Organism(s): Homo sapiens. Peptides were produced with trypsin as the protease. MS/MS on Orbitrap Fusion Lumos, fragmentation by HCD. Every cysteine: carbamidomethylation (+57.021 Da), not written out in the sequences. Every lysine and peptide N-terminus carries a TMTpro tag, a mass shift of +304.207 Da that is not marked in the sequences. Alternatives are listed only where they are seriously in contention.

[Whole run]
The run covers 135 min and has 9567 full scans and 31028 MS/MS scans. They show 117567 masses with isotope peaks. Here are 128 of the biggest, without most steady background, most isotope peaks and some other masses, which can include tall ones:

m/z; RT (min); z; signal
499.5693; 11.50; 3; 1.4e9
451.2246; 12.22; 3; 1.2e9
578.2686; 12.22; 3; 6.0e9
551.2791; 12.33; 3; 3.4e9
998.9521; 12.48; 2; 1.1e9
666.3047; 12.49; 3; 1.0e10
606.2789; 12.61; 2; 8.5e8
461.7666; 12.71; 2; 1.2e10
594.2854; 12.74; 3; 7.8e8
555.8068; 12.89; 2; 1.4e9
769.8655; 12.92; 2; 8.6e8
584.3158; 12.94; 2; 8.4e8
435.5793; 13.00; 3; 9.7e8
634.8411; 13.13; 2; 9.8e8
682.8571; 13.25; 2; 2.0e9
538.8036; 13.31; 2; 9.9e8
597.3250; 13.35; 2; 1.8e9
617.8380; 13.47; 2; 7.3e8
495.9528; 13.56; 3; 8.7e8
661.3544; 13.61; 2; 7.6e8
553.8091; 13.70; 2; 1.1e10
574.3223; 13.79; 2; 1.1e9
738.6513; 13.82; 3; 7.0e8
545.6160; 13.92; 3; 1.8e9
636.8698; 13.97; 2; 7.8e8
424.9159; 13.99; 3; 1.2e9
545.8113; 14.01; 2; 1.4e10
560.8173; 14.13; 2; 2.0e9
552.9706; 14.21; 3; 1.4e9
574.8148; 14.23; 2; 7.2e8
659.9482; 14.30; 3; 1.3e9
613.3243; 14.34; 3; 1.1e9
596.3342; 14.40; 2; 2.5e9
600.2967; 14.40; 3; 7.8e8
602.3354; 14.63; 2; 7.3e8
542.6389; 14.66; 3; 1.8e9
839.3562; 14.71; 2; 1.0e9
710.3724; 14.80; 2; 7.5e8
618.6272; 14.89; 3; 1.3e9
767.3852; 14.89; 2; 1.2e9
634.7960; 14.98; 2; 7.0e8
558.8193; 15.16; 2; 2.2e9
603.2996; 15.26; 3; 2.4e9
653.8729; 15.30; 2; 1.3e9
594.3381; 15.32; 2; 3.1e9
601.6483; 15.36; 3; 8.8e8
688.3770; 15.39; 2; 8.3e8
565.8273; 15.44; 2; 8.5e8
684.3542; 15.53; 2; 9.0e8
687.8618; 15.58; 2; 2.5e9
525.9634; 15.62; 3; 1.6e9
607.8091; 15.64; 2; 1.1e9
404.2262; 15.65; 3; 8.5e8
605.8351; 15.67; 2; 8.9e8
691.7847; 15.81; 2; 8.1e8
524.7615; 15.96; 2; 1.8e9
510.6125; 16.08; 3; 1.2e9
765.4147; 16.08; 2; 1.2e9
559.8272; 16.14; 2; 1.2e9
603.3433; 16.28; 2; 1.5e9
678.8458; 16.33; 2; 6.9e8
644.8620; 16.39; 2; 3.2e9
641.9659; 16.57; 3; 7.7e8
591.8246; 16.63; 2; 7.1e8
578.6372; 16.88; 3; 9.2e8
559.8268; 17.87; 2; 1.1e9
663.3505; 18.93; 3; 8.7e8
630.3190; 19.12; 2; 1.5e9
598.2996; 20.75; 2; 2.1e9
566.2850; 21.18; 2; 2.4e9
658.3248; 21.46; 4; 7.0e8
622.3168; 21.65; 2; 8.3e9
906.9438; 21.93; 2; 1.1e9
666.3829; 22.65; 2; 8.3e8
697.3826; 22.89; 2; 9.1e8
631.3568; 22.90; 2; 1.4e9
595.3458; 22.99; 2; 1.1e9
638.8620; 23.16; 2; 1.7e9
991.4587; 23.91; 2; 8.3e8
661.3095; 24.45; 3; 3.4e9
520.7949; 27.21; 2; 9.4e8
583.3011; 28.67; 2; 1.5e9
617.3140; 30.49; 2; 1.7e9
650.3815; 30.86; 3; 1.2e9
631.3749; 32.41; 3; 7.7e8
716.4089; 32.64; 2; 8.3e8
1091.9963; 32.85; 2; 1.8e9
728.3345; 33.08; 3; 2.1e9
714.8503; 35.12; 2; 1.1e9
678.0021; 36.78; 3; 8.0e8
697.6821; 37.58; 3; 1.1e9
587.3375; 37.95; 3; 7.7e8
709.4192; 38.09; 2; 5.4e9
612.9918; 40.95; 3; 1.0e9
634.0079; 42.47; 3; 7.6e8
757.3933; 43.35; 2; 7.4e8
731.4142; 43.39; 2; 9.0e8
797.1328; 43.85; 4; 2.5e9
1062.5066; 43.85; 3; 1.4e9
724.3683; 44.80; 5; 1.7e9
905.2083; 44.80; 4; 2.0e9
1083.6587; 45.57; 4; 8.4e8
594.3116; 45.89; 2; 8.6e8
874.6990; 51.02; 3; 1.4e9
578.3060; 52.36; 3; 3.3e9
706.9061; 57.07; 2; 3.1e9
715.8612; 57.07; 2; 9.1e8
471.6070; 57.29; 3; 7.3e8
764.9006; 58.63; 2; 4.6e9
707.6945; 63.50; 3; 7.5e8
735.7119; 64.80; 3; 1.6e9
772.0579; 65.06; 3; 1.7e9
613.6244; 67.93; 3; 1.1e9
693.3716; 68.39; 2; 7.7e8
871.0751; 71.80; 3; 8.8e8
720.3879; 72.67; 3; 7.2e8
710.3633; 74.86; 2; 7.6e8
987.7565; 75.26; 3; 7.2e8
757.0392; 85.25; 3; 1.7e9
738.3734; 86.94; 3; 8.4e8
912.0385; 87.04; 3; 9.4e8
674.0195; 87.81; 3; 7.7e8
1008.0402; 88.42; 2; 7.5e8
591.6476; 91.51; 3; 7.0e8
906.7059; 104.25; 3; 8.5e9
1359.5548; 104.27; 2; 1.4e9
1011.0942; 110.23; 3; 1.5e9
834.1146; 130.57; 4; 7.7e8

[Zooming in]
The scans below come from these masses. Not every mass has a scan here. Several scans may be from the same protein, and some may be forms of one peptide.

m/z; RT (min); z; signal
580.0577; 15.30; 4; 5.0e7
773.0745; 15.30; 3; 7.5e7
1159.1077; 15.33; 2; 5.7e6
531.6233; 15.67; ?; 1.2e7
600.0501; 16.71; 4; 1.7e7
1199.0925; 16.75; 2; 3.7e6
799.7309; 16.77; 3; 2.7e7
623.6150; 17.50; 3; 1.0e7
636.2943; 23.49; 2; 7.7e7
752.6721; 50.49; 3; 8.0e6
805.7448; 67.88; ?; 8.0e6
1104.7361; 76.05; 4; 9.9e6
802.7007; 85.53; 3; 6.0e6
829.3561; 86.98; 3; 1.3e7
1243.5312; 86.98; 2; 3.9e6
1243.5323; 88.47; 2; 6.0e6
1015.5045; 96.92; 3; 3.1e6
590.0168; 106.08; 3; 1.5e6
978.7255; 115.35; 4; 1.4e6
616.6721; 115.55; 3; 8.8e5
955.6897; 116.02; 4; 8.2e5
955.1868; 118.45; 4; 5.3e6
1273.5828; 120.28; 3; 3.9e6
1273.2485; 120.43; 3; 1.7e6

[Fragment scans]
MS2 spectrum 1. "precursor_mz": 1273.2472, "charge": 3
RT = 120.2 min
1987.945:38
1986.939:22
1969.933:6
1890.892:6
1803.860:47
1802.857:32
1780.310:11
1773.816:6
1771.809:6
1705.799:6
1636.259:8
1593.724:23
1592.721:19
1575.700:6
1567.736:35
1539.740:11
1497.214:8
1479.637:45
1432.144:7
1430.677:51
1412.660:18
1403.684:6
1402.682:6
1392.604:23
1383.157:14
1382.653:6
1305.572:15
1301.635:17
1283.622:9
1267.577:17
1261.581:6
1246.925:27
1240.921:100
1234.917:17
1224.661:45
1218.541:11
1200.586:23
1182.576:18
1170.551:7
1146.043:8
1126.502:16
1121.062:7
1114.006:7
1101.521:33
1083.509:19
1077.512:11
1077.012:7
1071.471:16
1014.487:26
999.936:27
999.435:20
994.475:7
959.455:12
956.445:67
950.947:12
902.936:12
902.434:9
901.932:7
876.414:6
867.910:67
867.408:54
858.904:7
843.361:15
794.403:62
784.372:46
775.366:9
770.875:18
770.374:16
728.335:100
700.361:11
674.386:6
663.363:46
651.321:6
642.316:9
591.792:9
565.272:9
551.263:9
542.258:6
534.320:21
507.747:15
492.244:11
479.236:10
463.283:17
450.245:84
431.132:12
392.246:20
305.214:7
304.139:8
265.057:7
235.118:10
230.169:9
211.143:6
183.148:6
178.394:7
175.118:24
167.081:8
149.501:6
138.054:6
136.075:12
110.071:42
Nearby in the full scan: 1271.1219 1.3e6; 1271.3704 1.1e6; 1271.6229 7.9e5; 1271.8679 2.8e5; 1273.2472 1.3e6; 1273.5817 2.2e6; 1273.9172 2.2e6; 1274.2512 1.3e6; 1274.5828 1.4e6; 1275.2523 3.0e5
Proposed sequence: SAAEMYGSVTEHPS(+79.97)PSPLLSSSFDLDYDFQR
Confidence: 0.95
Could also be: SAAEMYGSVTEHPSPS(+79.97)PLLSSSFDLDYDFQR (prob. 0.05)
Localization is not certain.
Protein: Heterogeneous nuclear ribonucleoproteins C1/C2 (HNRNPC, P07910)
Explained peaks (first sequence): y1 at 175.118; y3 at 450.245; y4 at 565.272; y5 at 728.335; y6 at 843.361; y7 at 956.445; y8 at 1071.471; y9 at 1218.541; y10 at 1305.572; y11 at 1392.604; y12 at 1479.637; y13 at 1592.721; y14 at 1705.799; y15 at 1802.857; y15++ at 901.932; y17 at 1986.939; b1 at 392.246; b2 at 463.283; b3 at 534.320; b4 at 663.363; b5 at 794.403; b7 at 1014.487; b8 at 1101.521; b9 at 1200.586; b10 at 1301.635; b11 at 1430.677; b12 at 1567.736; b12++ at 784.372; y13-NH3 at 1575.700; y19-H3PO4++ at 1077.012; y28-H3PO4++ at 1593.724; b8-H2O at 1083.509; b9-H2O at 1182.576; b10-H2O at 1283.622; b11-H2O at 1412.660; b12-H2O++ at 775.366; b14-H3PO4++ at 867.408; b16-H3PO4++ at 959.455; b16-H2O++ at 999.435; b19-H3PO4++ at 1121.062; b24-H3PO4++ at 1382.653; a11 at 1402.682; a12 at 1539.740; p-NH3+++ at 1267.577; internal-PL-CO at 183.148; internal-PL at 211.143; internal-HP at 235.118; internal-PS(+79.97) at 265.057; imm. H at 110.071; imm. Y at 136.075; whole tag at 305.214; b14-H3PO4++ isotope at 867.910; y15++ isotope at 902.434; y15++ 2nd isotope at 902.936; b16-H2O++ isotope at 999.936; y19-H3PO4++ isotope at 1077.512; b24-H3PO4++ isotope at 1383.157; a11 isotope at 1403.684; y15 isotope at 1803.860; y17 isotope at 1987.945

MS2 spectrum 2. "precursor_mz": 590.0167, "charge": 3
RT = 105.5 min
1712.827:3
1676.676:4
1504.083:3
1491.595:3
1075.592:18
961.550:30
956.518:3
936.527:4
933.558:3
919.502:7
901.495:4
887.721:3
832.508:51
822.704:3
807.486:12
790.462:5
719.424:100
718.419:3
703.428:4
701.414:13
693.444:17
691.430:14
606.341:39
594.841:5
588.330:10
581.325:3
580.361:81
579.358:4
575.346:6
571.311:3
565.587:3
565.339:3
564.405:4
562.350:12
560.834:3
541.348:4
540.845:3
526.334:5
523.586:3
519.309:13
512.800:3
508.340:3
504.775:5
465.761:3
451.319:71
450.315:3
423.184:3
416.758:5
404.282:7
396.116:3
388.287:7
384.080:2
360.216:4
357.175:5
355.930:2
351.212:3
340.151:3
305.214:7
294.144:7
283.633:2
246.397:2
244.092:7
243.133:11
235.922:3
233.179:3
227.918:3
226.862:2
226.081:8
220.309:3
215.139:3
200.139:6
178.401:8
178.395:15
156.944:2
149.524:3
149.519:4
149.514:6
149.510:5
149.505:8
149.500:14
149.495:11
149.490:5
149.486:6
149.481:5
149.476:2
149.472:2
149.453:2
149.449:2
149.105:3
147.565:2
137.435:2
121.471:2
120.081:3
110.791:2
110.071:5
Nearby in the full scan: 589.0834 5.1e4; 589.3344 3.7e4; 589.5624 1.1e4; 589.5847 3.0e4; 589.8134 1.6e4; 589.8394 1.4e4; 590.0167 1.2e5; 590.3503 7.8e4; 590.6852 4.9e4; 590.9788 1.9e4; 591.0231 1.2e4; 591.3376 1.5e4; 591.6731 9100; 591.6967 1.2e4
Proposed sequence: VDSLLENLEK
Confidence: 0.99
Could also be: none close
Protein: Heterogeneous nuclear ribonucleoproteins C1/C2 (HNRNPC, P07910) (or a close relative)
Explained peaks: y1 at 451.319; y2 at 580.361; y3 at 693.444; y4 at 807.486; y5 at 936.527; b1 at 404.282; b2 at 519.309; b3 at 606.341; b4 at 719.424; b5 at 832.508; b6 at 961.550; b7 at 1075.592; y2-H2O at 562.350; y4-NH3 at 790.462; y5-NH3 at 919.502; b3-H2O at 588.330; b4-H2O at 701.414; a4 at 691.430; a6 at 933.558; internal-LE-CO at 215.139; internal-EN-H2O at 226.081; internal-LE at 243.133; internal-EN at 244.092; internal-LEN at 357.175; whole tag at 305.214

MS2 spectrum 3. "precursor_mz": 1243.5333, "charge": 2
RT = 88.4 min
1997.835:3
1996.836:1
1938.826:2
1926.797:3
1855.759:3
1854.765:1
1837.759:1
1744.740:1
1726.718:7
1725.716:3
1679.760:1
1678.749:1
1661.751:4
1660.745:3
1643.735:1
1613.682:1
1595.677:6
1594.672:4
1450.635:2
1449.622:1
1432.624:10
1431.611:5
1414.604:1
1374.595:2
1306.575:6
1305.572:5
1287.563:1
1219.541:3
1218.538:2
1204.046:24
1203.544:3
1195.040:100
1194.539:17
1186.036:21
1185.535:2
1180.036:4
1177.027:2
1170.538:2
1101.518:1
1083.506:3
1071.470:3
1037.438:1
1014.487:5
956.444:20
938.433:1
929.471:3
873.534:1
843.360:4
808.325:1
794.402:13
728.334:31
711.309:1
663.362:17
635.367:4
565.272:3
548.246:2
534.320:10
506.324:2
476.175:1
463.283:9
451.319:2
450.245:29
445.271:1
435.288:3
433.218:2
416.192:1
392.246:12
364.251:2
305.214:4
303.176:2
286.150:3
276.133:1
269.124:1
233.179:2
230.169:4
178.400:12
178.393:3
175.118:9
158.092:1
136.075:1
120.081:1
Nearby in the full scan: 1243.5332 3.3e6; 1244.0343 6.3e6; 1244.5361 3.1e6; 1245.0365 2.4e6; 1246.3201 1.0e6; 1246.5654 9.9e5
Proposed sequence: SAAEMYGSS(+79.97)FDLDYDFQR
Confidence: 0.55
Could also be: SAAEMYGS(+79.97)SFDLDYDFQR (prob. 0.45)
Localization is not certain.
Protein: a variant or close relative of Heterogeneous nuclear ribonucleoproteins C1/C2 (HNRNPC, P07910)
Explained peaks (first sequence): y1 at 175.118; y2 at 303.176; y3 at 450.245; y4 at 565.272; y5 at 728.334; y6 at 843.360; y7 at 956.444; y8 at 1071.470; y9 at 1218.538; b1 at 392.246; b2 at 463.283; b3 at 534.320; b4 at 663.362; b5 at 794.402; b7 at 1014.487; b8 at 1101.518; y1-NH3 at 158.092; y2-NH3 at 286.150; y3-NH3 at 433.218; y4-NH3 at 548.246; y5-NH3 at 711.309; y7-H2O at 938.433; y10-H3PO4 at 1287.563; y11-H3PO4 at 1374.595; y12-H3PO4 at 1431.611; y13-H3PO4 at 1594.672; y14-H3PO4 at 1725.716; y15-H3PO4 at 1854.765; y17-H3PO4 at 1996.836; b2-H2O at 445.271; b8-H2O at 1083.506; b9-H3PO4 at 1170.538; b11-H3PO4 at 1432.624; b13-H3PO4 at 1660.745; b15-H3PO4 at 1938.826; a1 at 364.251; a2 at 435.288; a3 at 506.324; a4 at 635.367; p-H3PO4++ at 1194.539; internal-FQ at 276.133; imm. F at 120.081; imm. Y at 136.075; whole tag at 305.214; y9 isotope at 1219.541; y13-H3PO4 isotope at 1595.677; b13-H3PO4 isotope at 1661.751; y17-H3PO4 isotope at 1997.835

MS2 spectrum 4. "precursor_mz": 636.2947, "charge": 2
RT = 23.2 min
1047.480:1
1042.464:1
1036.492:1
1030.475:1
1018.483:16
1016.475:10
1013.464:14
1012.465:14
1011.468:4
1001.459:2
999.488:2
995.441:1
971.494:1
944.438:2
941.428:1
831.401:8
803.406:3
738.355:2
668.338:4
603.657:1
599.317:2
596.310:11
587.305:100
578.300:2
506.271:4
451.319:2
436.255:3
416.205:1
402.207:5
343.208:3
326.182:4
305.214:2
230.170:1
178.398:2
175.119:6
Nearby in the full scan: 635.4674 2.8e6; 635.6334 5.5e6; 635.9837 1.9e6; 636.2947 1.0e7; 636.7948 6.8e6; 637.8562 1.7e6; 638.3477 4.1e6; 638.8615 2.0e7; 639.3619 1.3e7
Proposed sequence: MYS(+79.97)YPAR
Confidence: 0.99
Could also be: none close
Protein: Heterogeneous nuclear ribonucleoproteins C1/C2 (HNRNPC, P07910)
Explained peaks: y1 at 175.119; y3 at 343.208; y4 at 506.271; b1 at 436.255; b2 at 599.317; y3-NH3 at 326.182; y6-H3PO4 at 738.355; b3-H3PO4 at 668.338; b4-H3PO4 at 831.401; b6-H3PO4 at 999.488; p-H3PO4++ at 587.305; whole tag at 305.214

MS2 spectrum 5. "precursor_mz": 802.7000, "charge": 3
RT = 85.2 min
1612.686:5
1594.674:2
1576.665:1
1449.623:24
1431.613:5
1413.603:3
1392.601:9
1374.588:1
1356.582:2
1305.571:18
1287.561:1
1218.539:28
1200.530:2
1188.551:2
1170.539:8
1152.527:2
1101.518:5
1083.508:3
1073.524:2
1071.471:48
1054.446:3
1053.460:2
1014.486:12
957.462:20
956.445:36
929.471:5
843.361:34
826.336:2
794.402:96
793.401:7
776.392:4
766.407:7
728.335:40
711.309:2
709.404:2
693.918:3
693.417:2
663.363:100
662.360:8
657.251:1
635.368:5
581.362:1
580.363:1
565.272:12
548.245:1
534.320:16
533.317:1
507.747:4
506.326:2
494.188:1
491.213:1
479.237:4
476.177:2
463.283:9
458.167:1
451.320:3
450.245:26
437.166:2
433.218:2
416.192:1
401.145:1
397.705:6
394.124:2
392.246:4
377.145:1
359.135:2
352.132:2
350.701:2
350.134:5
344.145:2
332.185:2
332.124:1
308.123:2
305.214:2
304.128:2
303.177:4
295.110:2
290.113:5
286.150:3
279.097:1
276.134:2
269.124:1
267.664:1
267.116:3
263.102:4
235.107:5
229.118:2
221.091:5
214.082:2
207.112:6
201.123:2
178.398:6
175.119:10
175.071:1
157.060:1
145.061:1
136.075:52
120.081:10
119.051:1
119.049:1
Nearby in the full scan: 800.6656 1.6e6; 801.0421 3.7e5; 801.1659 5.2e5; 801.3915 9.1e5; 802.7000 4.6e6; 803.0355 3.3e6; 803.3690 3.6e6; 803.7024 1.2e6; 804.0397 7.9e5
Proposed sequence: SAAEMYGSSFDLDYDFQR
Confidence: 0.99
Could also be: none close
Protein: a variant or close relative of Heterogeneous nuclear ribonucleoproteins C1/C2 (HNRNPC, P07910)
Explained peaks: y1 at 175.119; y2 at 303.177; y3 at 450.245; y4 at 565.272; y5 at 728.335; y6 at 843.361; y7 at 956.445; y8 at 1071.471; y9 at 1218.539; y10 at 1305.571; y11 at 1392.601; y12 at 1449.623; y13 at 1612.686; b1 at 392.246; b2 at 463.283; b3 at 534.320; b4 at 663.363; b5 at 794.402; b6 at 957.462; b7 at 1014.486; b8 at 1101.518; b9 at 1188.551; y2-NH3 at 286.150; y3-NH3 at 433.218; y4-NH3 at 548.245; y5-NH3 at 711.309; y6-NH3 at 826.336; y8-H2O at 1053.460; y8-NH3 at 1054.446; y9-H2O at 1200.530; y10-H2O at 1287.561; y11-H2O at 1374.588; y12-H2O at 1431.613; y13-H2O at 1594.674; b5-H2O at 776.392; b8-H2O at 1083.508; b9-H2O at 1170.539; a3 at 506.326; a4 at 635.368; a5 at 766.407; a6 at 929.471; a8 at 1073.524; internal-GS at 145.061; internal-SS-H2O at 157.060; internal-SS at 175.071; internal-DL-CO at 201.123; internal-SF-CO at 207.112; internal-YG at 221.091; internal-DL at 229.118; internal-SF at 235.107; internal-FD at 263.102; internal-MY-CO at 267.116; internal-FQ at 276.134; internal-DY at 279.097; internal-YGS-H2O at 290.113; internal-MY at 295.110; internal-YGS at 308.123; internal-AEM at 332.124; internal-DLD at 344.145; internal-SFD at 350.134; internal-MYG at 352.132; internal-DYD at 394.124; internal-SSFD at 437.166; internal-FDLD at 491.213; imm. F at 120.081; imm. Y at 136.075; whole tag at 305.214

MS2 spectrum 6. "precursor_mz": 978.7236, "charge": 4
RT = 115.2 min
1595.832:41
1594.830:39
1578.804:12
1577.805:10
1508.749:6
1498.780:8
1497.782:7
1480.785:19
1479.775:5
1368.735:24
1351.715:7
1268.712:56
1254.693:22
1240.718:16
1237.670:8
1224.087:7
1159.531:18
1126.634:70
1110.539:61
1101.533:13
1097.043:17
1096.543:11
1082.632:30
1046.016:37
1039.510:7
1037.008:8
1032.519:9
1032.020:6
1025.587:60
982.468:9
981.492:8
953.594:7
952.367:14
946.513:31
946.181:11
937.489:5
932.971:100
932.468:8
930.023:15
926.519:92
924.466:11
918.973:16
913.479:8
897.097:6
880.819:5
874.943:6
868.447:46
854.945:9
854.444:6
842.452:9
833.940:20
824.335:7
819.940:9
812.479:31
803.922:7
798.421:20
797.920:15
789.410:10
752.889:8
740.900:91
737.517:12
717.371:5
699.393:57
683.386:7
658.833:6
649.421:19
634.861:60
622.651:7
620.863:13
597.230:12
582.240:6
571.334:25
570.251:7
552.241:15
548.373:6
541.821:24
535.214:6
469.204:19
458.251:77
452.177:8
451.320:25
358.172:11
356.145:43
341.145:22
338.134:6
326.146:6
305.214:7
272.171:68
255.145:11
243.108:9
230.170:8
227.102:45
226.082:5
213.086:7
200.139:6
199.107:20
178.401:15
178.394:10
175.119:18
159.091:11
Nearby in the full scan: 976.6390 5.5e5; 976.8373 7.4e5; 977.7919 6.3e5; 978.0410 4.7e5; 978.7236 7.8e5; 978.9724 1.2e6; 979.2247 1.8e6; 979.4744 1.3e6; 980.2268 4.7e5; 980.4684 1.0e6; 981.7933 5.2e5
Proposed sequence: KSEEWPDWS(+79.97)EPEEPENQTVNIQIWPR
Confidence: 0.99
Could also be: none close
Protein: Protein-associating with the carboxyl-terminal domain of ezrin (SCYL3, Q8IZE3)
Explained peaks: y1 at 175.119; y2 at 272.171; y3 at 458.251; y4 at 571.334; y5 at 699.393; y6 at 812.479; y7 at 926.519; y8 at 1025.587; y9 at 1126.634; y10 at 1254.693; y11 at 1368.735; y12 at 1497.782; y13 at 1594.830; y13++ at 797.920; b1 at 737.517; b3 at 953.594; b4 at 1082.632; b4++ at 541.821; b5 at 1268.712; b5++ at 634.861; b6++ at 683.386; b7 at 1480.785; b7++ at 740.900; b8++ at 833.940; b13++ at 1159.531; y2-NH3 at 255.145; y10-NH3 at 1237.670; y11-NH3 at 1351.715; y12-H2O at 1479.775; y13-NH3 at 1577.805; y13-NH3++ at 789.410; b9-H3PO4++ at 868.447; b10-H3PO4++ at 932.971; b11-H3PO4++ at 981.492; b12-H3PO4++ at 1046.016; b13-H3PO4++ at 1110.539; a5 at 1240.718; internal-EP-CO at 199.107; internal-PD at 213.086; internal-EP at 227.102; internal-NQ at 243.108; internal-EPE-H2O at 338.134; internal-PEN at 341.145; internal-EPE at 356.145; internal-PENQ at 469.204; internal-PENQT at 570.251; internal-PEEPE at 582.240; imm. W at 159.091; whole tag at 305.214; y13++ isotope at 798.421; y12 isotope at 1498.780; y13-NH3 isotope at 1578.804; y13 isotope at 1595.832

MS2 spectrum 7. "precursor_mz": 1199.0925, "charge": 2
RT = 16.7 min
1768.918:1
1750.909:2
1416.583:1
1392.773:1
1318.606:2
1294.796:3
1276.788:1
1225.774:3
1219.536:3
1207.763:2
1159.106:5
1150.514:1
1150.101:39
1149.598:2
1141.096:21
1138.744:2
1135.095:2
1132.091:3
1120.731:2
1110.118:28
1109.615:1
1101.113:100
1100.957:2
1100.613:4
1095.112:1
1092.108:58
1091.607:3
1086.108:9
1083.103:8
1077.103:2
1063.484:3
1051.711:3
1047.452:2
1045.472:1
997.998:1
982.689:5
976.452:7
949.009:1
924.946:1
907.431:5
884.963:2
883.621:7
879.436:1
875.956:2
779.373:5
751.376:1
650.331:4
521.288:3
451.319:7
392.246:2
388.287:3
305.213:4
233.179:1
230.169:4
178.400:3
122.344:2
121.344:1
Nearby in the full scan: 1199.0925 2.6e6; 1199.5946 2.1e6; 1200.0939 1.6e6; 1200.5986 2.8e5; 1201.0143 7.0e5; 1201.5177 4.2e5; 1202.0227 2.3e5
Proposed sequence: SEEEQS(+79.97)SSS(+79.97)VKK
Confidence: 0.95
Could also be: none close
Protein: Heterogeneous nuclear ribonucleoproteins C1/C2 (HNRNPC, P07910)
Explained peaks: y1 at 451.319; y2 at 883.621; y3 at 982.689; b1 at 392.246; b2 at 521.288; b3 at 650.331; b4 at 779.373; b5 at 907.431; y4-H3PO4 at 1051.711; y5-H3PO4 at 1138.744; y6-H3PO4 at 1225.774; y7-H3PO4 at 1392.773; b6-H3PO4 at 976.452; b7-H3PO4 at 1063.484; b8-H3PO4 at 1150.514; b10-H3PO4 at 1416.583; b11-H3PO4++ at 924.946; a4 at 751.376; a5 at 879.436; p-H3PO4++ at 1150.101; whole tag at 305.213

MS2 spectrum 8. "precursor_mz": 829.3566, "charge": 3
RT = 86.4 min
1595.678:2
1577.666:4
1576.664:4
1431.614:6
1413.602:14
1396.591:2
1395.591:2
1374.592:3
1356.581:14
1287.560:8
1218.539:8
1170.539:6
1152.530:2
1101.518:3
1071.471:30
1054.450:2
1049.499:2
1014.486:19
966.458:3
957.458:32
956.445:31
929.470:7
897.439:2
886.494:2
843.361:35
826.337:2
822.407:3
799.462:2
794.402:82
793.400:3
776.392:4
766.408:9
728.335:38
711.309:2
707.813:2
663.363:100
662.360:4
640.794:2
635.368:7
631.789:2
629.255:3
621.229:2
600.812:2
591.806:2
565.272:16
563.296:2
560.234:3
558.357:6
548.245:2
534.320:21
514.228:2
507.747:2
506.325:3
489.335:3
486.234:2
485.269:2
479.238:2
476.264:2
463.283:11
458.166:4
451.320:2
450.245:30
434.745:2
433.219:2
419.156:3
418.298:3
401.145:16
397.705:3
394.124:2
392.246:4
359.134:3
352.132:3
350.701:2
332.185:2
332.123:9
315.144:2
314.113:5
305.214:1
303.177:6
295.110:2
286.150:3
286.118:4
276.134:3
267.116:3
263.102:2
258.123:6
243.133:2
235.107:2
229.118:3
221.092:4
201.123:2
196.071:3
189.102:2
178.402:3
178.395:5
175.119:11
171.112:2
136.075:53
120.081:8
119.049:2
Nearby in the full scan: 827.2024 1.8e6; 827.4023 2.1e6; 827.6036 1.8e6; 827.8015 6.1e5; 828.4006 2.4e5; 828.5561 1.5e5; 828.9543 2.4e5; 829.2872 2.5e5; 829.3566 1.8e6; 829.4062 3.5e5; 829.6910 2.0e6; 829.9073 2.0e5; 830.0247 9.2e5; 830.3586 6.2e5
Compared with scan 5, the neutral mass is about 79.97 Da heavier. The peaks in common include that scan's y2, y3, y4, y5, y6, y7, y8 and y9.
Proposed sequence: SAAEMYGSS(+79.97)FDLDYDFQR
Confidence: 0.98
Could also be: none close
Protein: a variant or close relative of Heterogeneous nuclear ribonucleoproteins C1/C2 (HNRNPC, P07910)
Explained peaks: y1 at 175.119; y2 at 303.177; y3 at 450.245; y4 at 565.272; y5 at 728.335; y6 at 843.361; y7 at 956.445; y8 at 1071.471; y9 at 1218.539; b1 at 392.246; b2 at 463.283; b3 at 534.320; b4 at 663.363; b5 at 794.402; b6 at 957.458; b7 at 1014.486; b8 at 1101.518; y2-NH3 at 286.150; y3-NH3 at 433.219; y4-NH3 at 548.245; y5-NH3 at 711.309; y6-NH3 at 826.337; y8-NH3 at 1054.450; y10-H3PO4 at 1287.560; y11-H3PO4 at 1374.592; y12-H3PO4 at 1431.614; b5-H2O at 776.392; b9-H3PO4 at 1170.539; a3 at 506.325; a4 at 635.368; a5 at 766.408; a6 at 929.470; internal-DL-CO at 201.123; internal-YG at 221.092; internal-DL at 229.118; internal-FD-CO at 235.107; internal-FD at 263.102; internal-MY-CO at 267.116; internal-FQ at 276.134; internal-MY at 295.110; internal-MYG at 352.132; internal-DYD at 394.124; imm. F at 120.081; imm. Y at 136.075; whole tag at 305.214

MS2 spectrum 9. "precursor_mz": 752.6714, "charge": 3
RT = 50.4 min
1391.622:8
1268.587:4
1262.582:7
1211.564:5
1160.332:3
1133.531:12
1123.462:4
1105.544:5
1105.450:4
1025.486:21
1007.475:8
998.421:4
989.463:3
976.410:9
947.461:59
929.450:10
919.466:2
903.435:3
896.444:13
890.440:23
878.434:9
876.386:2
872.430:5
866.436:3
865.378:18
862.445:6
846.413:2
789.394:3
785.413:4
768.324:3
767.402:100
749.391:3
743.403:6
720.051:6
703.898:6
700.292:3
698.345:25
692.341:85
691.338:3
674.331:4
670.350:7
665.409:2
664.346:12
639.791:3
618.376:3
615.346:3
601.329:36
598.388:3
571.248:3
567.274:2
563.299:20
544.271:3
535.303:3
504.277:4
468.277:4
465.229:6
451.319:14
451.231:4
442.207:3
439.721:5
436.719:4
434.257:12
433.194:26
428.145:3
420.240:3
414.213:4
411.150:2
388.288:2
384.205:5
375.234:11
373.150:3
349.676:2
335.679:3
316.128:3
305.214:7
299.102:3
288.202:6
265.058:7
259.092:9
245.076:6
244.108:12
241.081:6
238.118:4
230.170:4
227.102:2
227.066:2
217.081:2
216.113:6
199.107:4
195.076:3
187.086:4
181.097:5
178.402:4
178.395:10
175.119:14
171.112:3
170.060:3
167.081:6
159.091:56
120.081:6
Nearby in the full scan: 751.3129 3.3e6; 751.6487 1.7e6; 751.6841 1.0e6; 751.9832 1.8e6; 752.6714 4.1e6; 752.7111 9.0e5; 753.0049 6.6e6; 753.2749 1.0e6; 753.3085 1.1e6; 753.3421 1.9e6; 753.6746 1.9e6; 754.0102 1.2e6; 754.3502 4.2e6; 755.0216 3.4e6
Proposed sequence: EEEPTGWEEPS(+79.97)PESIR
Confidence: 0.99
Could also be: none close
Protein: Trinucleotide repeat-containing gene 6A protein (TNRC6A, Q8NDV7)
Explained peaks: y1 at 175.119; y2 at 288.202; y3 at 375.234; y4 at 504.277; y5 at 601.329; y6 at 768.324; y7 at 865.378; y7++ at 433.194; y9 at 1123.462; b1 at 434.257; b2 at 563.299; b3 at 692.341; b4 at 789.394; b5 at 890.440; b6 at 947.461; b7 at 1133.531; b8 at 1262.582; b9 at 1391.622; y6-H3PO4 at 670.350; y6-H3PO4++ at 335.679; y7-H3PO4 at 767.402; y7-H3PO4++ at 384.205; y8-H3PO4 at 896.444; y8-H2O at 976.410; y9-H3PO4 at 1025.486; y9-H2O at 1105.450; y10-H3PO4 at 1211.564; y11-H3PO4 at 1268.587; b3-H2O at 674.331; b5-H2O at 872.430; b6-H2O at 929.450; a2 at 535.303; a3 at 664.346; a5 at 862.445; a6 at 919.466; a7 at 1105.544; internal-PT-CO at 171.112; internal-PT-H2O at 181.097; internal-PT at 199.107; internal-GW-CO at 216.113; internal-ES at 217.081; internal-EP at 227.102; internal-EE-H2O at 241.081; internal-GW at 244.108; internal-EE at 259.092; internal-PS(+79.97) at 265.058; internal-WE at 316.128; internal-GWE at 373.150; internal-PTGW at 442.207; internal-PTGWE at 571.248; internal-PTGWEE at 700.292; imm. W at 159.091; whole tag at 305.214

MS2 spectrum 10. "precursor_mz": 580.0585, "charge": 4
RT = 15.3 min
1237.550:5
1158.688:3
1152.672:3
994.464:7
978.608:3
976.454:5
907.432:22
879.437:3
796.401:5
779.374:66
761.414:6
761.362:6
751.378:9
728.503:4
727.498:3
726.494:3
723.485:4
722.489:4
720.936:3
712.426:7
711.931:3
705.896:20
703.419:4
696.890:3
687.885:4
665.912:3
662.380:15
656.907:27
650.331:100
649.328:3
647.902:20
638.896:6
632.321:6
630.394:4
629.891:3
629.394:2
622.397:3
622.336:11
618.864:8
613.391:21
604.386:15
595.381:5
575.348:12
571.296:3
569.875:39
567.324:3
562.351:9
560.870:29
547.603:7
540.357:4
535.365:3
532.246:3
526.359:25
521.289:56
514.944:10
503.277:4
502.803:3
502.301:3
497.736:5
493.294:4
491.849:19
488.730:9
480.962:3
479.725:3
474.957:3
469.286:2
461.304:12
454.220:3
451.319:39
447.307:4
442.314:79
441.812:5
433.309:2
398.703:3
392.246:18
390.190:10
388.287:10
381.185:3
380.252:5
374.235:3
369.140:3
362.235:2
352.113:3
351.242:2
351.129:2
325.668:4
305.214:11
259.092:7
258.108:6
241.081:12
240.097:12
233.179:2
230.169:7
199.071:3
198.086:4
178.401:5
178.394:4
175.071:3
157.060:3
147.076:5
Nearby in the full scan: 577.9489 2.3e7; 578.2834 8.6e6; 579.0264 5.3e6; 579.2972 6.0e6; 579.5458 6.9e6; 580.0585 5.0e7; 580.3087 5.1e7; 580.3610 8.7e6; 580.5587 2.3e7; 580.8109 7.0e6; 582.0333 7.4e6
Compared with scan 7, the neutral mass is about 79.97 Da lighter. The peaks in common include scan 7's b1, b2, b3, b4, b5 and y1.
Proposed sequence: SEEEQSSSS(+79.97)VKK
Confidence: 0.90
Could also be: SEEEQSSS(+79.97)SVKK (prob. 0.10)
Localization is not certain.
Protein: Heterogeneous nuclear ribonucleoproteins C1/C2 (HNRNPC, P07910)
Explained peaks (first sequence): y1 at 451.319; y2++ at 442.314; y3++ at 491.849; y4++ at 575.348; y5++ at 618.864; y6++ at 662.380; y7++ at 705.896; b1 at 392.246; b2 at 521.289; b3 at 650.331; b4 at 779.374; b5 at 907.432; b6 at 994.464; y1-H2O at 433.309; y4-H3PO4++ at 526.359; y5-H3PO4++ at 569.875; y6-H3PO4++ at 613.391; y7-H3PO4++ at 656.907; y7-H2O++ at 696.890; y8-H3PO4++ at 720.936; y8-NH3++ at 761.414; b2-H2O at 503.277; b3-H2O at 632.321; b4-H2O at 761.362; b6-H2O at 976.454; b9-H3PO4 at 1237.550; a2 at 493.294; a3 at 622.336; a4 at 751.378; a5 at 879.437; internal-SS-CO at 147.076; internal-SS-H2O at 157.060; internal-SS at 175.071; internal-EQ-H2O at 240.097; internal-EE-H2O at 241.081; internal-EQ at 258.108; internal-EE at 259.092; whole tag at 305.214

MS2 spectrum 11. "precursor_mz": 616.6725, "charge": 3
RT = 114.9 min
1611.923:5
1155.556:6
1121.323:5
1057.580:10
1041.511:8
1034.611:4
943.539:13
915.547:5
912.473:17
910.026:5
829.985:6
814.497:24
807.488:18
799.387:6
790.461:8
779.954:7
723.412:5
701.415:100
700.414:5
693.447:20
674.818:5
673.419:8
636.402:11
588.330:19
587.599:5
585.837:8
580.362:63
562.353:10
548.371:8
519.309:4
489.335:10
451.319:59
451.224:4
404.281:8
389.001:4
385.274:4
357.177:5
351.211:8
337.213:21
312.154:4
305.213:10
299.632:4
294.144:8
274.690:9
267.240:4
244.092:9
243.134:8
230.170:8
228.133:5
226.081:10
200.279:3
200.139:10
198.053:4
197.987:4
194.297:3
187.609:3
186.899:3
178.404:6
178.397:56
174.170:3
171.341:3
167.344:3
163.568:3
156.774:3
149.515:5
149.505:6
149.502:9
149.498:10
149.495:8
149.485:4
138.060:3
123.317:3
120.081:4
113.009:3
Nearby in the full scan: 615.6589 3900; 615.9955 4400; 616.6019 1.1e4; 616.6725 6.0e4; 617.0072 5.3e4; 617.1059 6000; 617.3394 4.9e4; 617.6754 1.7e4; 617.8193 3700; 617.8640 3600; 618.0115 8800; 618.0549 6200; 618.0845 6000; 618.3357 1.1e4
Against scan 2, this peptide measures about 79.97 Da heavier. Recurring here: that scan's b1, b2, y1, y2, y3 and y4. Moved by the same mass: that scan's b4 to 799.387, b5 to 912.473, b6 to 1041.511, b7 to 1155.556.
Proposed sequence: VDS(+79.97)LLENLEK
Confidence: 0.99
Could also be: none close
Protein: Heterogeneous nuclear ribonucleoproteins C1/C2 (HNRNPC, P07910) (or a close relative)
Explained peaks: y1 at 451.319; y2 at 580.362; y3 at 693.447; y4 at 807.488; b1 at 404.281; b2 at 519.309; b4 at 799.387; b5 at 912.473; b6 at 1041.511; b7 at 1155.556; y2-H2O at 562.353; y4-NH3 at 790.461; b3-H3PO4 at 588.330; b4-H3PO4 at 701.415; b5-H3PO4 at 814.497; b6-H3PO4 at 943.539; b7-H3PO4 at 1057.580; internal-NL-CO at 200.139; internal-EN-H2O at 226.081; internal-NL at 228.133; internal-LE at 243.134; internal-EN at 244.092; internal-LEN at 357.177; whole tag at 305.213

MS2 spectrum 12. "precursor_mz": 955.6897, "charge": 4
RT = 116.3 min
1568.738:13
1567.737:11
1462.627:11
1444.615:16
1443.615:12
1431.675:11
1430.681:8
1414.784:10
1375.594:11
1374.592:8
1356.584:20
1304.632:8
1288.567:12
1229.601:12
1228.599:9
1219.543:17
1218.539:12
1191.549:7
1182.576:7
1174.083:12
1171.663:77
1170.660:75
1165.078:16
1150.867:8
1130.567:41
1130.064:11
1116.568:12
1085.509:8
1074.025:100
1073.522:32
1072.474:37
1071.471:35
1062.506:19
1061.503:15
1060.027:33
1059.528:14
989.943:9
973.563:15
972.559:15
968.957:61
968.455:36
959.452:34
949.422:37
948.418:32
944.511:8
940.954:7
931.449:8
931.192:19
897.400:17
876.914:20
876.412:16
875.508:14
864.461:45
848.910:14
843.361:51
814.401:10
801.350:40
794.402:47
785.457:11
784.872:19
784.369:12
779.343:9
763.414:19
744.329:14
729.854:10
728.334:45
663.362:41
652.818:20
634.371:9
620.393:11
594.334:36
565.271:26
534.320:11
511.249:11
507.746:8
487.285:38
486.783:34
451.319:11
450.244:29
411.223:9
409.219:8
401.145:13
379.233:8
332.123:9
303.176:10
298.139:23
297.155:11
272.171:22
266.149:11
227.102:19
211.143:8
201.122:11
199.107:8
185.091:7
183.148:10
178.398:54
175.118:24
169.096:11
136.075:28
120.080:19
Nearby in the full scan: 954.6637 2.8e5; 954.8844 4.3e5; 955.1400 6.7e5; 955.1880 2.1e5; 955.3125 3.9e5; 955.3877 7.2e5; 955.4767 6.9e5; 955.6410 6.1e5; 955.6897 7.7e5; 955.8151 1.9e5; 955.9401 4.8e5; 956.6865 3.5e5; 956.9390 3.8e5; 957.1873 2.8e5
Proposed sequence: SAAEMYGSVTEHPSPSPLLSSS(+79.97)FDLDYDFQR via the M+2 peak
Confidence: 0.50
Could also be: SAAEMYGSVTEHPSPSPLLSS(+79.97)SFDLDYDFQR via the M+2 peak (prob. 0.35); SAAEMYGSVTEHPSPSPLLS(+79.97)SSFDLDYDFQR via the M+2 peak (prob. 0.10)
Localization is not certain.
Protein: Heterogeneous nuclear ribonucleoproteins C1/C2 (HNRNPC, P07910)
Explained peaks (first sequence): y1 at 175.118; y2 at 303.176; y3 at 450.244; y4 at 565.271; y5 at 728.334; y6 at 843.361; y8 at 1071.471; y9 at 1218.539; b3 at 534.320; b4 at 663.362; b5 at 794.402; b11 at 1430.681; b12 at 1567.737; b12++ at 784.369; b14++ at 876.412; b16++ at 968.455; b18++ at 1073.522; b19++ at 1130.064; y11-H3PO4 at 1374.592; b9-H2O at 1182.576; b16-H2O++ at 959.452; imm. F at 120.080; imm. Y at 136.075; b12++ isotope at 784.872; b14++ isotope at 876.914; b16++ isotope at 968.957; y8 isotope at 1072.474; b18++ isotope at 1074.025; b19++ isotope at 1130.567; y9 isotope at 1219.543; y11-H3PO4 isotope at 1375.594; b11 isotope at 1431.675; b12 isotope at 1568.738

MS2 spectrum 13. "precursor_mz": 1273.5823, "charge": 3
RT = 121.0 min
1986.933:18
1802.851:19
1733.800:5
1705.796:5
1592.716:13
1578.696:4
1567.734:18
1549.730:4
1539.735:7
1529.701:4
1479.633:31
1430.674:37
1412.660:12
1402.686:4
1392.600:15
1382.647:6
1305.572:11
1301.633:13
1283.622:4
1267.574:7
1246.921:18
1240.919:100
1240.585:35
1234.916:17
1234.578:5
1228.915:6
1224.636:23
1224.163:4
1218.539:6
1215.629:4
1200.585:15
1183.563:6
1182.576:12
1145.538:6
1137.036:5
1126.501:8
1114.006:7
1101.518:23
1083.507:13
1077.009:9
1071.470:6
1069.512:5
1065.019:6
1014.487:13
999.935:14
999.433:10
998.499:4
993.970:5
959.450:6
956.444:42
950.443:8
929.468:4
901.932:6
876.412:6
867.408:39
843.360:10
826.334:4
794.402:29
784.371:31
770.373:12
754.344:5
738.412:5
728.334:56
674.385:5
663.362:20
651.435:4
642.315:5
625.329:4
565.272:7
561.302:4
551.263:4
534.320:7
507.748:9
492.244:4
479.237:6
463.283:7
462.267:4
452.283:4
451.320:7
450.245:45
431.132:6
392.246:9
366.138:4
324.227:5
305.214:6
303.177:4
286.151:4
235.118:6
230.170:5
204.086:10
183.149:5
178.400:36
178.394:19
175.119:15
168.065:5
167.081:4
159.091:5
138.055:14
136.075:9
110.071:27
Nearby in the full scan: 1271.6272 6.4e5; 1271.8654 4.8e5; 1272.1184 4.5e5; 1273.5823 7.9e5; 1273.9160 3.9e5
Proposed sequence: SAAEMYGSVTEHPS(+79.97)PSPLLSSSFDLDYDFQR via the M+1 peak
Confidence: 0.98
Could also be: none close
Protein: Heterogeneous nuclear ribonucleoproteins C1/C2 (HNRNPC, P07910)
Explained peaks: y1 at 175.119; y2 at 303.177; y3 at 450.245; y4 at 565.272; y5 at 728.334; y6 at 843.360; y7 at 956.444; y8 at 1071.470; y9 at 1218.539; y10 at 1305.572; y11 at 1392.600; y12 at 1479.633; y13 at 1592.716; y14 at 1705.796; y15 at 1802.851; y15++ at 901.932; y17 at 1986.933; y17++ at 993.970; b1 at 392.246; b2 at 463.283; b3 at 534.320; b4 at 663.362; b5 at 794.402; b7 at 1014.487; b8 at 1101.518; b9 at 1200.585; b10 at 1301.633; b11 at 1430.674; b12 at 1567.734; b12++ at 784.371; y2-NH3 at 286.151; y6-NH3 at 826.334; y19-H3PO4++ at 1077.009; y20-H3PO4++ at 1145.538; b8-H2O at 1083.507; b9-H2O at 1182.576; b10-H2O at 1283.622; b11-H2O at 1412.660; b12-H2O at 1549.730; b14-H3PO4 at 1733.800; b14-H3PO4++ at 867.408; b16-H3PO4++ at 959.450; b16-H2O++ at 999.433; b24-H3PO4++ at 1382.647; a11 at 1402.686; a12 at 1539.735; p-H3PO4+++ at 1240.585; p-NH3+++ at 1267.574; internal-HP at 235.118; internal-PLL at 324.227; imm. H at 110.071; imm. Y at 136.075; whole tag at 305.214; b16-H2O++ isotope at 999.935; p-H3PO4+++ isotope at 1240.919

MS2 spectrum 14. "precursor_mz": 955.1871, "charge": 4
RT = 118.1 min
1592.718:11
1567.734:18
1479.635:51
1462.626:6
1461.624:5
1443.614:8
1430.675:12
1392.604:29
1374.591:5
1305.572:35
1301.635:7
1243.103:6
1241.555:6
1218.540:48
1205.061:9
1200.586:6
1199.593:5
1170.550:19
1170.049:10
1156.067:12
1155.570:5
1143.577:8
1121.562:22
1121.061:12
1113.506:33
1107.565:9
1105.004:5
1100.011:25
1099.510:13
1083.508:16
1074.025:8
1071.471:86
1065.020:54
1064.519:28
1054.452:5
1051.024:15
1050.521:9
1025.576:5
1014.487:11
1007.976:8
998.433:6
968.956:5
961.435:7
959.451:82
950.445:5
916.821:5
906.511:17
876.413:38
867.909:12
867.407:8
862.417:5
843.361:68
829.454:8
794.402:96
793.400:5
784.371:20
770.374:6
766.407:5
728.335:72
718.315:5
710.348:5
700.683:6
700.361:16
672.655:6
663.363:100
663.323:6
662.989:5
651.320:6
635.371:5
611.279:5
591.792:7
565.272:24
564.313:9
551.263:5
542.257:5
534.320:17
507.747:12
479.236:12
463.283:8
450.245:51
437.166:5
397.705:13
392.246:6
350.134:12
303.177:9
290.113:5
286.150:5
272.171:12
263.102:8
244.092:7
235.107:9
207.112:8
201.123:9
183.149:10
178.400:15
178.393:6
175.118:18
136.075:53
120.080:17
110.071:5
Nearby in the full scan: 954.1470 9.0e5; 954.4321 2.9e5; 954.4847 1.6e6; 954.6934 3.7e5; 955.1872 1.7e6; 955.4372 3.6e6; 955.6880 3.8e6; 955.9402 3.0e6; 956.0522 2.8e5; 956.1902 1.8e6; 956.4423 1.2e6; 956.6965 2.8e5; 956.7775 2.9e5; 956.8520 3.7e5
The same neutral mass as scan 1, at another charge, but 2 min earlier. A modification may sit on another residue here, which would move the fragments between the two sites. Recurring here: scan 1's y5, y6, y8, y9, y10, y11, y12 and y13.
Proposed sequence: SAAEMYGSVTEHPSPS(+79.97)PLLSSSFDLDYDFQR
Confidence: 0.65
Could also be: SAAEMYGSVTEHPS(+79.97)PSPLLSSSFDLDYDFQR (prob. 0.30)
Localization is not certain.
Protein: Heterogeneous nuclear ribonucleoproteins C1/C2 (HNRNPC, P07910)
Explained peaks (first sequence): y1 at 175.118; y2 at 303.177; y3 at 450.245; y4 at 565.272; y5 at 728.335; y6 at 843.361; y8 at 1071.471; y9 at 1218.540; y10 at 1305.572; y11 at 1392.604; y12 at 1479.635; y13 at 1592.718; b1 at 392.246; b2 at 463.283; b3 at 534.320; b4 at 663.363; b5 at 794.402; b7 at 1014.487; b9 at 1200.586; b10 at 1301.635; b11 at 1430.675; b12 at 1567.734; b12++ at 784.371; b14++ at 876.413; b18++ at 1113.506; b19++ at 1170.049; y2-NH3 at 286.150; y8-NH3 at 1054.452; y11-H2O at 1374.591; y12-H2O at 1461.624; b8-H2O at 1083.508; b14-H2O++ at 867.407; b16-H3PO4++ at 959.451; b17-H3PO4++ at 1007.976; b18-H3PO4++ at 1064.519; b19-H3PO4++ at 1121.061; a4 at 635.371; a5 at 766.407; internal-VT at 201.123; internal-SF-CO at 207.112; internal-SF at 235.107; internal-FD at 263.102; internal-SFD at 350.134; internal-SSFD at 437.166; imm. H at 110.071; imm. F at 120.080; imm. Y at 136.075; b14-H2O++ isotope at 867.909; b18-H3PO4++ isotope at 1065.020; b19-H3PO4++ isotope at 1121.562; b19++ isotope at 1170.550; y12-H2O isotope at 1462.626

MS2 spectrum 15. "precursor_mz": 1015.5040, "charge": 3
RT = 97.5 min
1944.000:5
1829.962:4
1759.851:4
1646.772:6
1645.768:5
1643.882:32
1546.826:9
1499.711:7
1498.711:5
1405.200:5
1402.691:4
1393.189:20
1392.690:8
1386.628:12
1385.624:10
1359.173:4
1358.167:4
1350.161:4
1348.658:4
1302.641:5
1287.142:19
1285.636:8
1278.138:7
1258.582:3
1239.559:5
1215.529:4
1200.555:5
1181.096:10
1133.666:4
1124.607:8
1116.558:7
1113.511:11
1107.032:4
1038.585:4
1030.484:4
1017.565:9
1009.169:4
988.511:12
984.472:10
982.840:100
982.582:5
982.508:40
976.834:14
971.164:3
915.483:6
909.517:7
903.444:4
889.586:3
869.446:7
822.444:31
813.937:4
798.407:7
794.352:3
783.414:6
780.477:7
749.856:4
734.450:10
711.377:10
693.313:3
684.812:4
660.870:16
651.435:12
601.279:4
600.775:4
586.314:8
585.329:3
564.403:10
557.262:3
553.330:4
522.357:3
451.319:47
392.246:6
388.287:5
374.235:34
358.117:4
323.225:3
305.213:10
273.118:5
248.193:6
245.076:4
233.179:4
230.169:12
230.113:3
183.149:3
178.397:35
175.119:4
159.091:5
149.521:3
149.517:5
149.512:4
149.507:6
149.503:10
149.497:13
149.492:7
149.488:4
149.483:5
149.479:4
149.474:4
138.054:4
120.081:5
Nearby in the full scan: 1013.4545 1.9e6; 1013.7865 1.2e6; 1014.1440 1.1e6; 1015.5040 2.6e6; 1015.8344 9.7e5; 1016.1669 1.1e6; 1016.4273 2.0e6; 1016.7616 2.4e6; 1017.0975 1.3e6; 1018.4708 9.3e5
Proposed sequence: S(+79.97)PNGSSSVNWPPEFRPGEPWK via the M+1 peak
Confidence: 0.50
Could also be: SPNGS(+79.97)SSVNWPPEFRPGEPWK via the M+1 peak (prob. 0.25); SPNGSS(+79.97)SVNWPPEFRPGEPWK via the M+1 peak (prob. 0.15); SPNGSSS(+79.97)VNWPPEFRPGEPWK via the M+1 peak (prob. 0.05)
Localization is not certain.
Protein: Trinucleotide repeat-containing gene 6A protein (TNRC6A, Q8NDV7)
Explained peaks (first sequence): y1 at 451.319; y3 at 734.450; y6 at 1017.565; y8++ at 660.870; y10 at 1546.826; y11 at 1643.882; y11++ at 822.444; y12 at 1829.962; y12++ at 915.483; y13 at 1944.000; y18++ at 1181.096; y11-NH3++ at 813.937; y20-NH3++ at 1278.138; b3-H3PO4 at 585.329; b7-H3PO4 at 903.444; b9-H3PO4 at 1116.558; b10-H3PO4 at 1302.641; p-H3PO4+++ at 982.508; p-H2O+++ at 1009.169; imm. F at 120.081; imm. W at 159.091; whole tag at 305.213; p-H3PO4+++ isotope at 982.840

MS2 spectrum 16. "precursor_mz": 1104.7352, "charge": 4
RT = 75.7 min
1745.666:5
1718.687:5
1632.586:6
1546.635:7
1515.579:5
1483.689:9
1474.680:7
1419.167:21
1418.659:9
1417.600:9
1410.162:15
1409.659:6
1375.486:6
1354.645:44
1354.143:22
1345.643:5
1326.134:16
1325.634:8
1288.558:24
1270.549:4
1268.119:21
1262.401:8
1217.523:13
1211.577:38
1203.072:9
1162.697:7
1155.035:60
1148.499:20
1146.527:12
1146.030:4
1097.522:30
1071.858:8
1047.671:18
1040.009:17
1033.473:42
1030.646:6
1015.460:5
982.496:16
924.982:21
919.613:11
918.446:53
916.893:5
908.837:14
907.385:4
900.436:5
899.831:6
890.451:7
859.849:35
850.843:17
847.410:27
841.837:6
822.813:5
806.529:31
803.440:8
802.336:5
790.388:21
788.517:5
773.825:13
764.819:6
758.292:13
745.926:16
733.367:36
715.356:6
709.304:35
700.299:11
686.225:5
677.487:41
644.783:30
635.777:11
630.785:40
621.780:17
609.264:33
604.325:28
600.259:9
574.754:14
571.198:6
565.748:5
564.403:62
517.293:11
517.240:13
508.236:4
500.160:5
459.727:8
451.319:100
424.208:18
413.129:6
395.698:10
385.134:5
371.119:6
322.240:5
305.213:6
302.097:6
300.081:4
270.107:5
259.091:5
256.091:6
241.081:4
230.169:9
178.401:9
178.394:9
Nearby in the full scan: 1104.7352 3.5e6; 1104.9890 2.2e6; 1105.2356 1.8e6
Proposed sequence: M(+15.99)ES(+79.97)EGGADDSAEEGDLLDDDDNEDRGDDQLELIK via the M+1 peak
Confidence: 0.90
Could also be: M(+15.99)ESEGGADDS(+79.97)AEEGDLLDDDDNEDRGDDQLELIK via the M+1 peak (prob. 0.10)
Localization is not certain.
Protein: Heterogeneous nuclear ribonucleoproteins C1/C2 (HNRNPC, P07910)
Explained peaks (first sequence): y1 at 451.319; y2 at 564.403; y3 at 677.487; y4 at 806.529; y5 at 919.613; y6 at 1047.671; y7 at 1162.697; y10++ at 745.926; y11++ at 803.440; y13++ at 924.982; y14++ at 982.496; y15++ at 1040.009; y16++ at 1097.522; y17++ at 1155.035; y18++ at 1211.577; y19++ at 1268.119; y20++ at 1325.634; y21++ at 1354.143; y22++ at 1418.659; y4-H2O at 788.517; y6-NH3 at 1030.646; y17-H2O++ at 1146.030; y17-NH3++ at 1146.527; y18-NH3++ at 1203.072; y22-H2O++ at 1409.659; y22-NH3++ at 1410.162; y23-NH3++ at 1474.680; b2-CH4SO at 517.293; b12-CH4SO at 1515.579; internal-ADD at 302.097; whole tag at 305.213; y20++ isotope at 1326.134; y21++ isotope at 1354.645; y22++ isotope at 1419.167

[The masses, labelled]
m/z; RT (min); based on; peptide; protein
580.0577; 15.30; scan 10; SEEEQSSSS(+79.97)VKK (site uncertain); HNRNPC
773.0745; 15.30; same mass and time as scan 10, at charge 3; SEEEQSSSS(+79.97)VKK (site uncertain); HNRNPC
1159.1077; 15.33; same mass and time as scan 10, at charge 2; SEEEQSSSS(+79.97)VKK (site uncertain); HNRNPC
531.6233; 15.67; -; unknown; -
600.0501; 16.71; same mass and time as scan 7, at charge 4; SEEEQS(+79.97)SSS(+79.97)VKK; HNRNPC
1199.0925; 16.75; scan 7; SEEEQS(+79.97)SSS(+79.97)VKK; HNRNPC
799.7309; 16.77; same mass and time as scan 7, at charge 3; SEEEQS(+79.97)SSS(+79.97)VKK; HNRNPC
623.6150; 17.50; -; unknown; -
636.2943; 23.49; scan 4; MYS(+79.97)YPAR; HNRNPC
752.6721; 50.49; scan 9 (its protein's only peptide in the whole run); EEEPTGWEEPS(+79.97)PESIR; TNRC6A (rests on one peptide)
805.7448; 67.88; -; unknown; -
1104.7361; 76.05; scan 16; M(+15.99)ES(+79.97)EGGADDSAEEGDLLDDDDNEDRGDDQLELIK via the M+1 peak (site uncertain); HNRNPC
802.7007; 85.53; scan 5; SAAEMYGSSFDLDYDFQR; a variant or close relative of HNRNPC
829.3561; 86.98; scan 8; SAAEMYGSS(+79.97)FDLDYDFQR; a variant or close relative of HNRNPC
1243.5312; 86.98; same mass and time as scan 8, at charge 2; SAAEMYGSS(+79.97)FDLDYDFQR; a variant or close relative of HNRNPC
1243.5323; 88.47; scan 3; SAAEMYGSS(+79.97)FDLDYDFQR (site uncertain); a variant or close relative of HNRNPC
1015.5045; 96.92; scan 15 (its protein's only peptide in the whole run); S(+79.97)PNGSSSVNWPPEFRPGEPWK via the M+1 peak (site uncertain); TNRC6A (rests on one peptide)
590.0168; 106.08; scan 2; VDSLLENLEK; HNRNPC (or a close relative)
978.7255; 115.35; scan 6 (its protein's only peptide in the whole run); KSEEWPDWS(+79.97)EPEEPENQTVNIQIWPR; SCYL3 (rests on one peptide)
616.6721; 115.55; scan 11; VDS(+79.97)LLENLEK; HNRNPC (or a close relative)
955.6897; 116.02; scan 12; SAAEMYGSVTEHPSPSPLLSSS(+79.97)FDLDYDFQR via the M+2 peak (site uncertain); HNRNPC
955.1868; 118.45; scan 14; SAAEMYGSVTEHPSPS(+79.97)PLLSSSFDLDYDFQR (site uncertain); HNRNPC
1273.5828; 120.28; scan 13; SAAEMYGSVTEHPS(+79.97)PSPLLSSSFDLDYDFQR via the M+1 peak; HNRNPC
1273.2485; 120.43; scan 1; SAAEMYGSVTEHPS(+79.97)PSPLLSSSFDLDYDFQR (site uncertain); HNRNPC

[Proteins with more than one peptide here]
- Scans 1, 2, 3, 4, 5, 7, 8, 10, 11, 12, 13, 14 and 16: 6 peptides of Heterogeneous nuclear ribonucleoproteins C1/C2 (HNRNPC, P07910) or of its close relatives.
- Scans 9 and 15: 2 peptides of Trinucleotide repeat-containing gene 6A protein (TNRC6A, Q8NDV7). These scans cover residues 981-996 and 1599-1619 of its 1962 residues.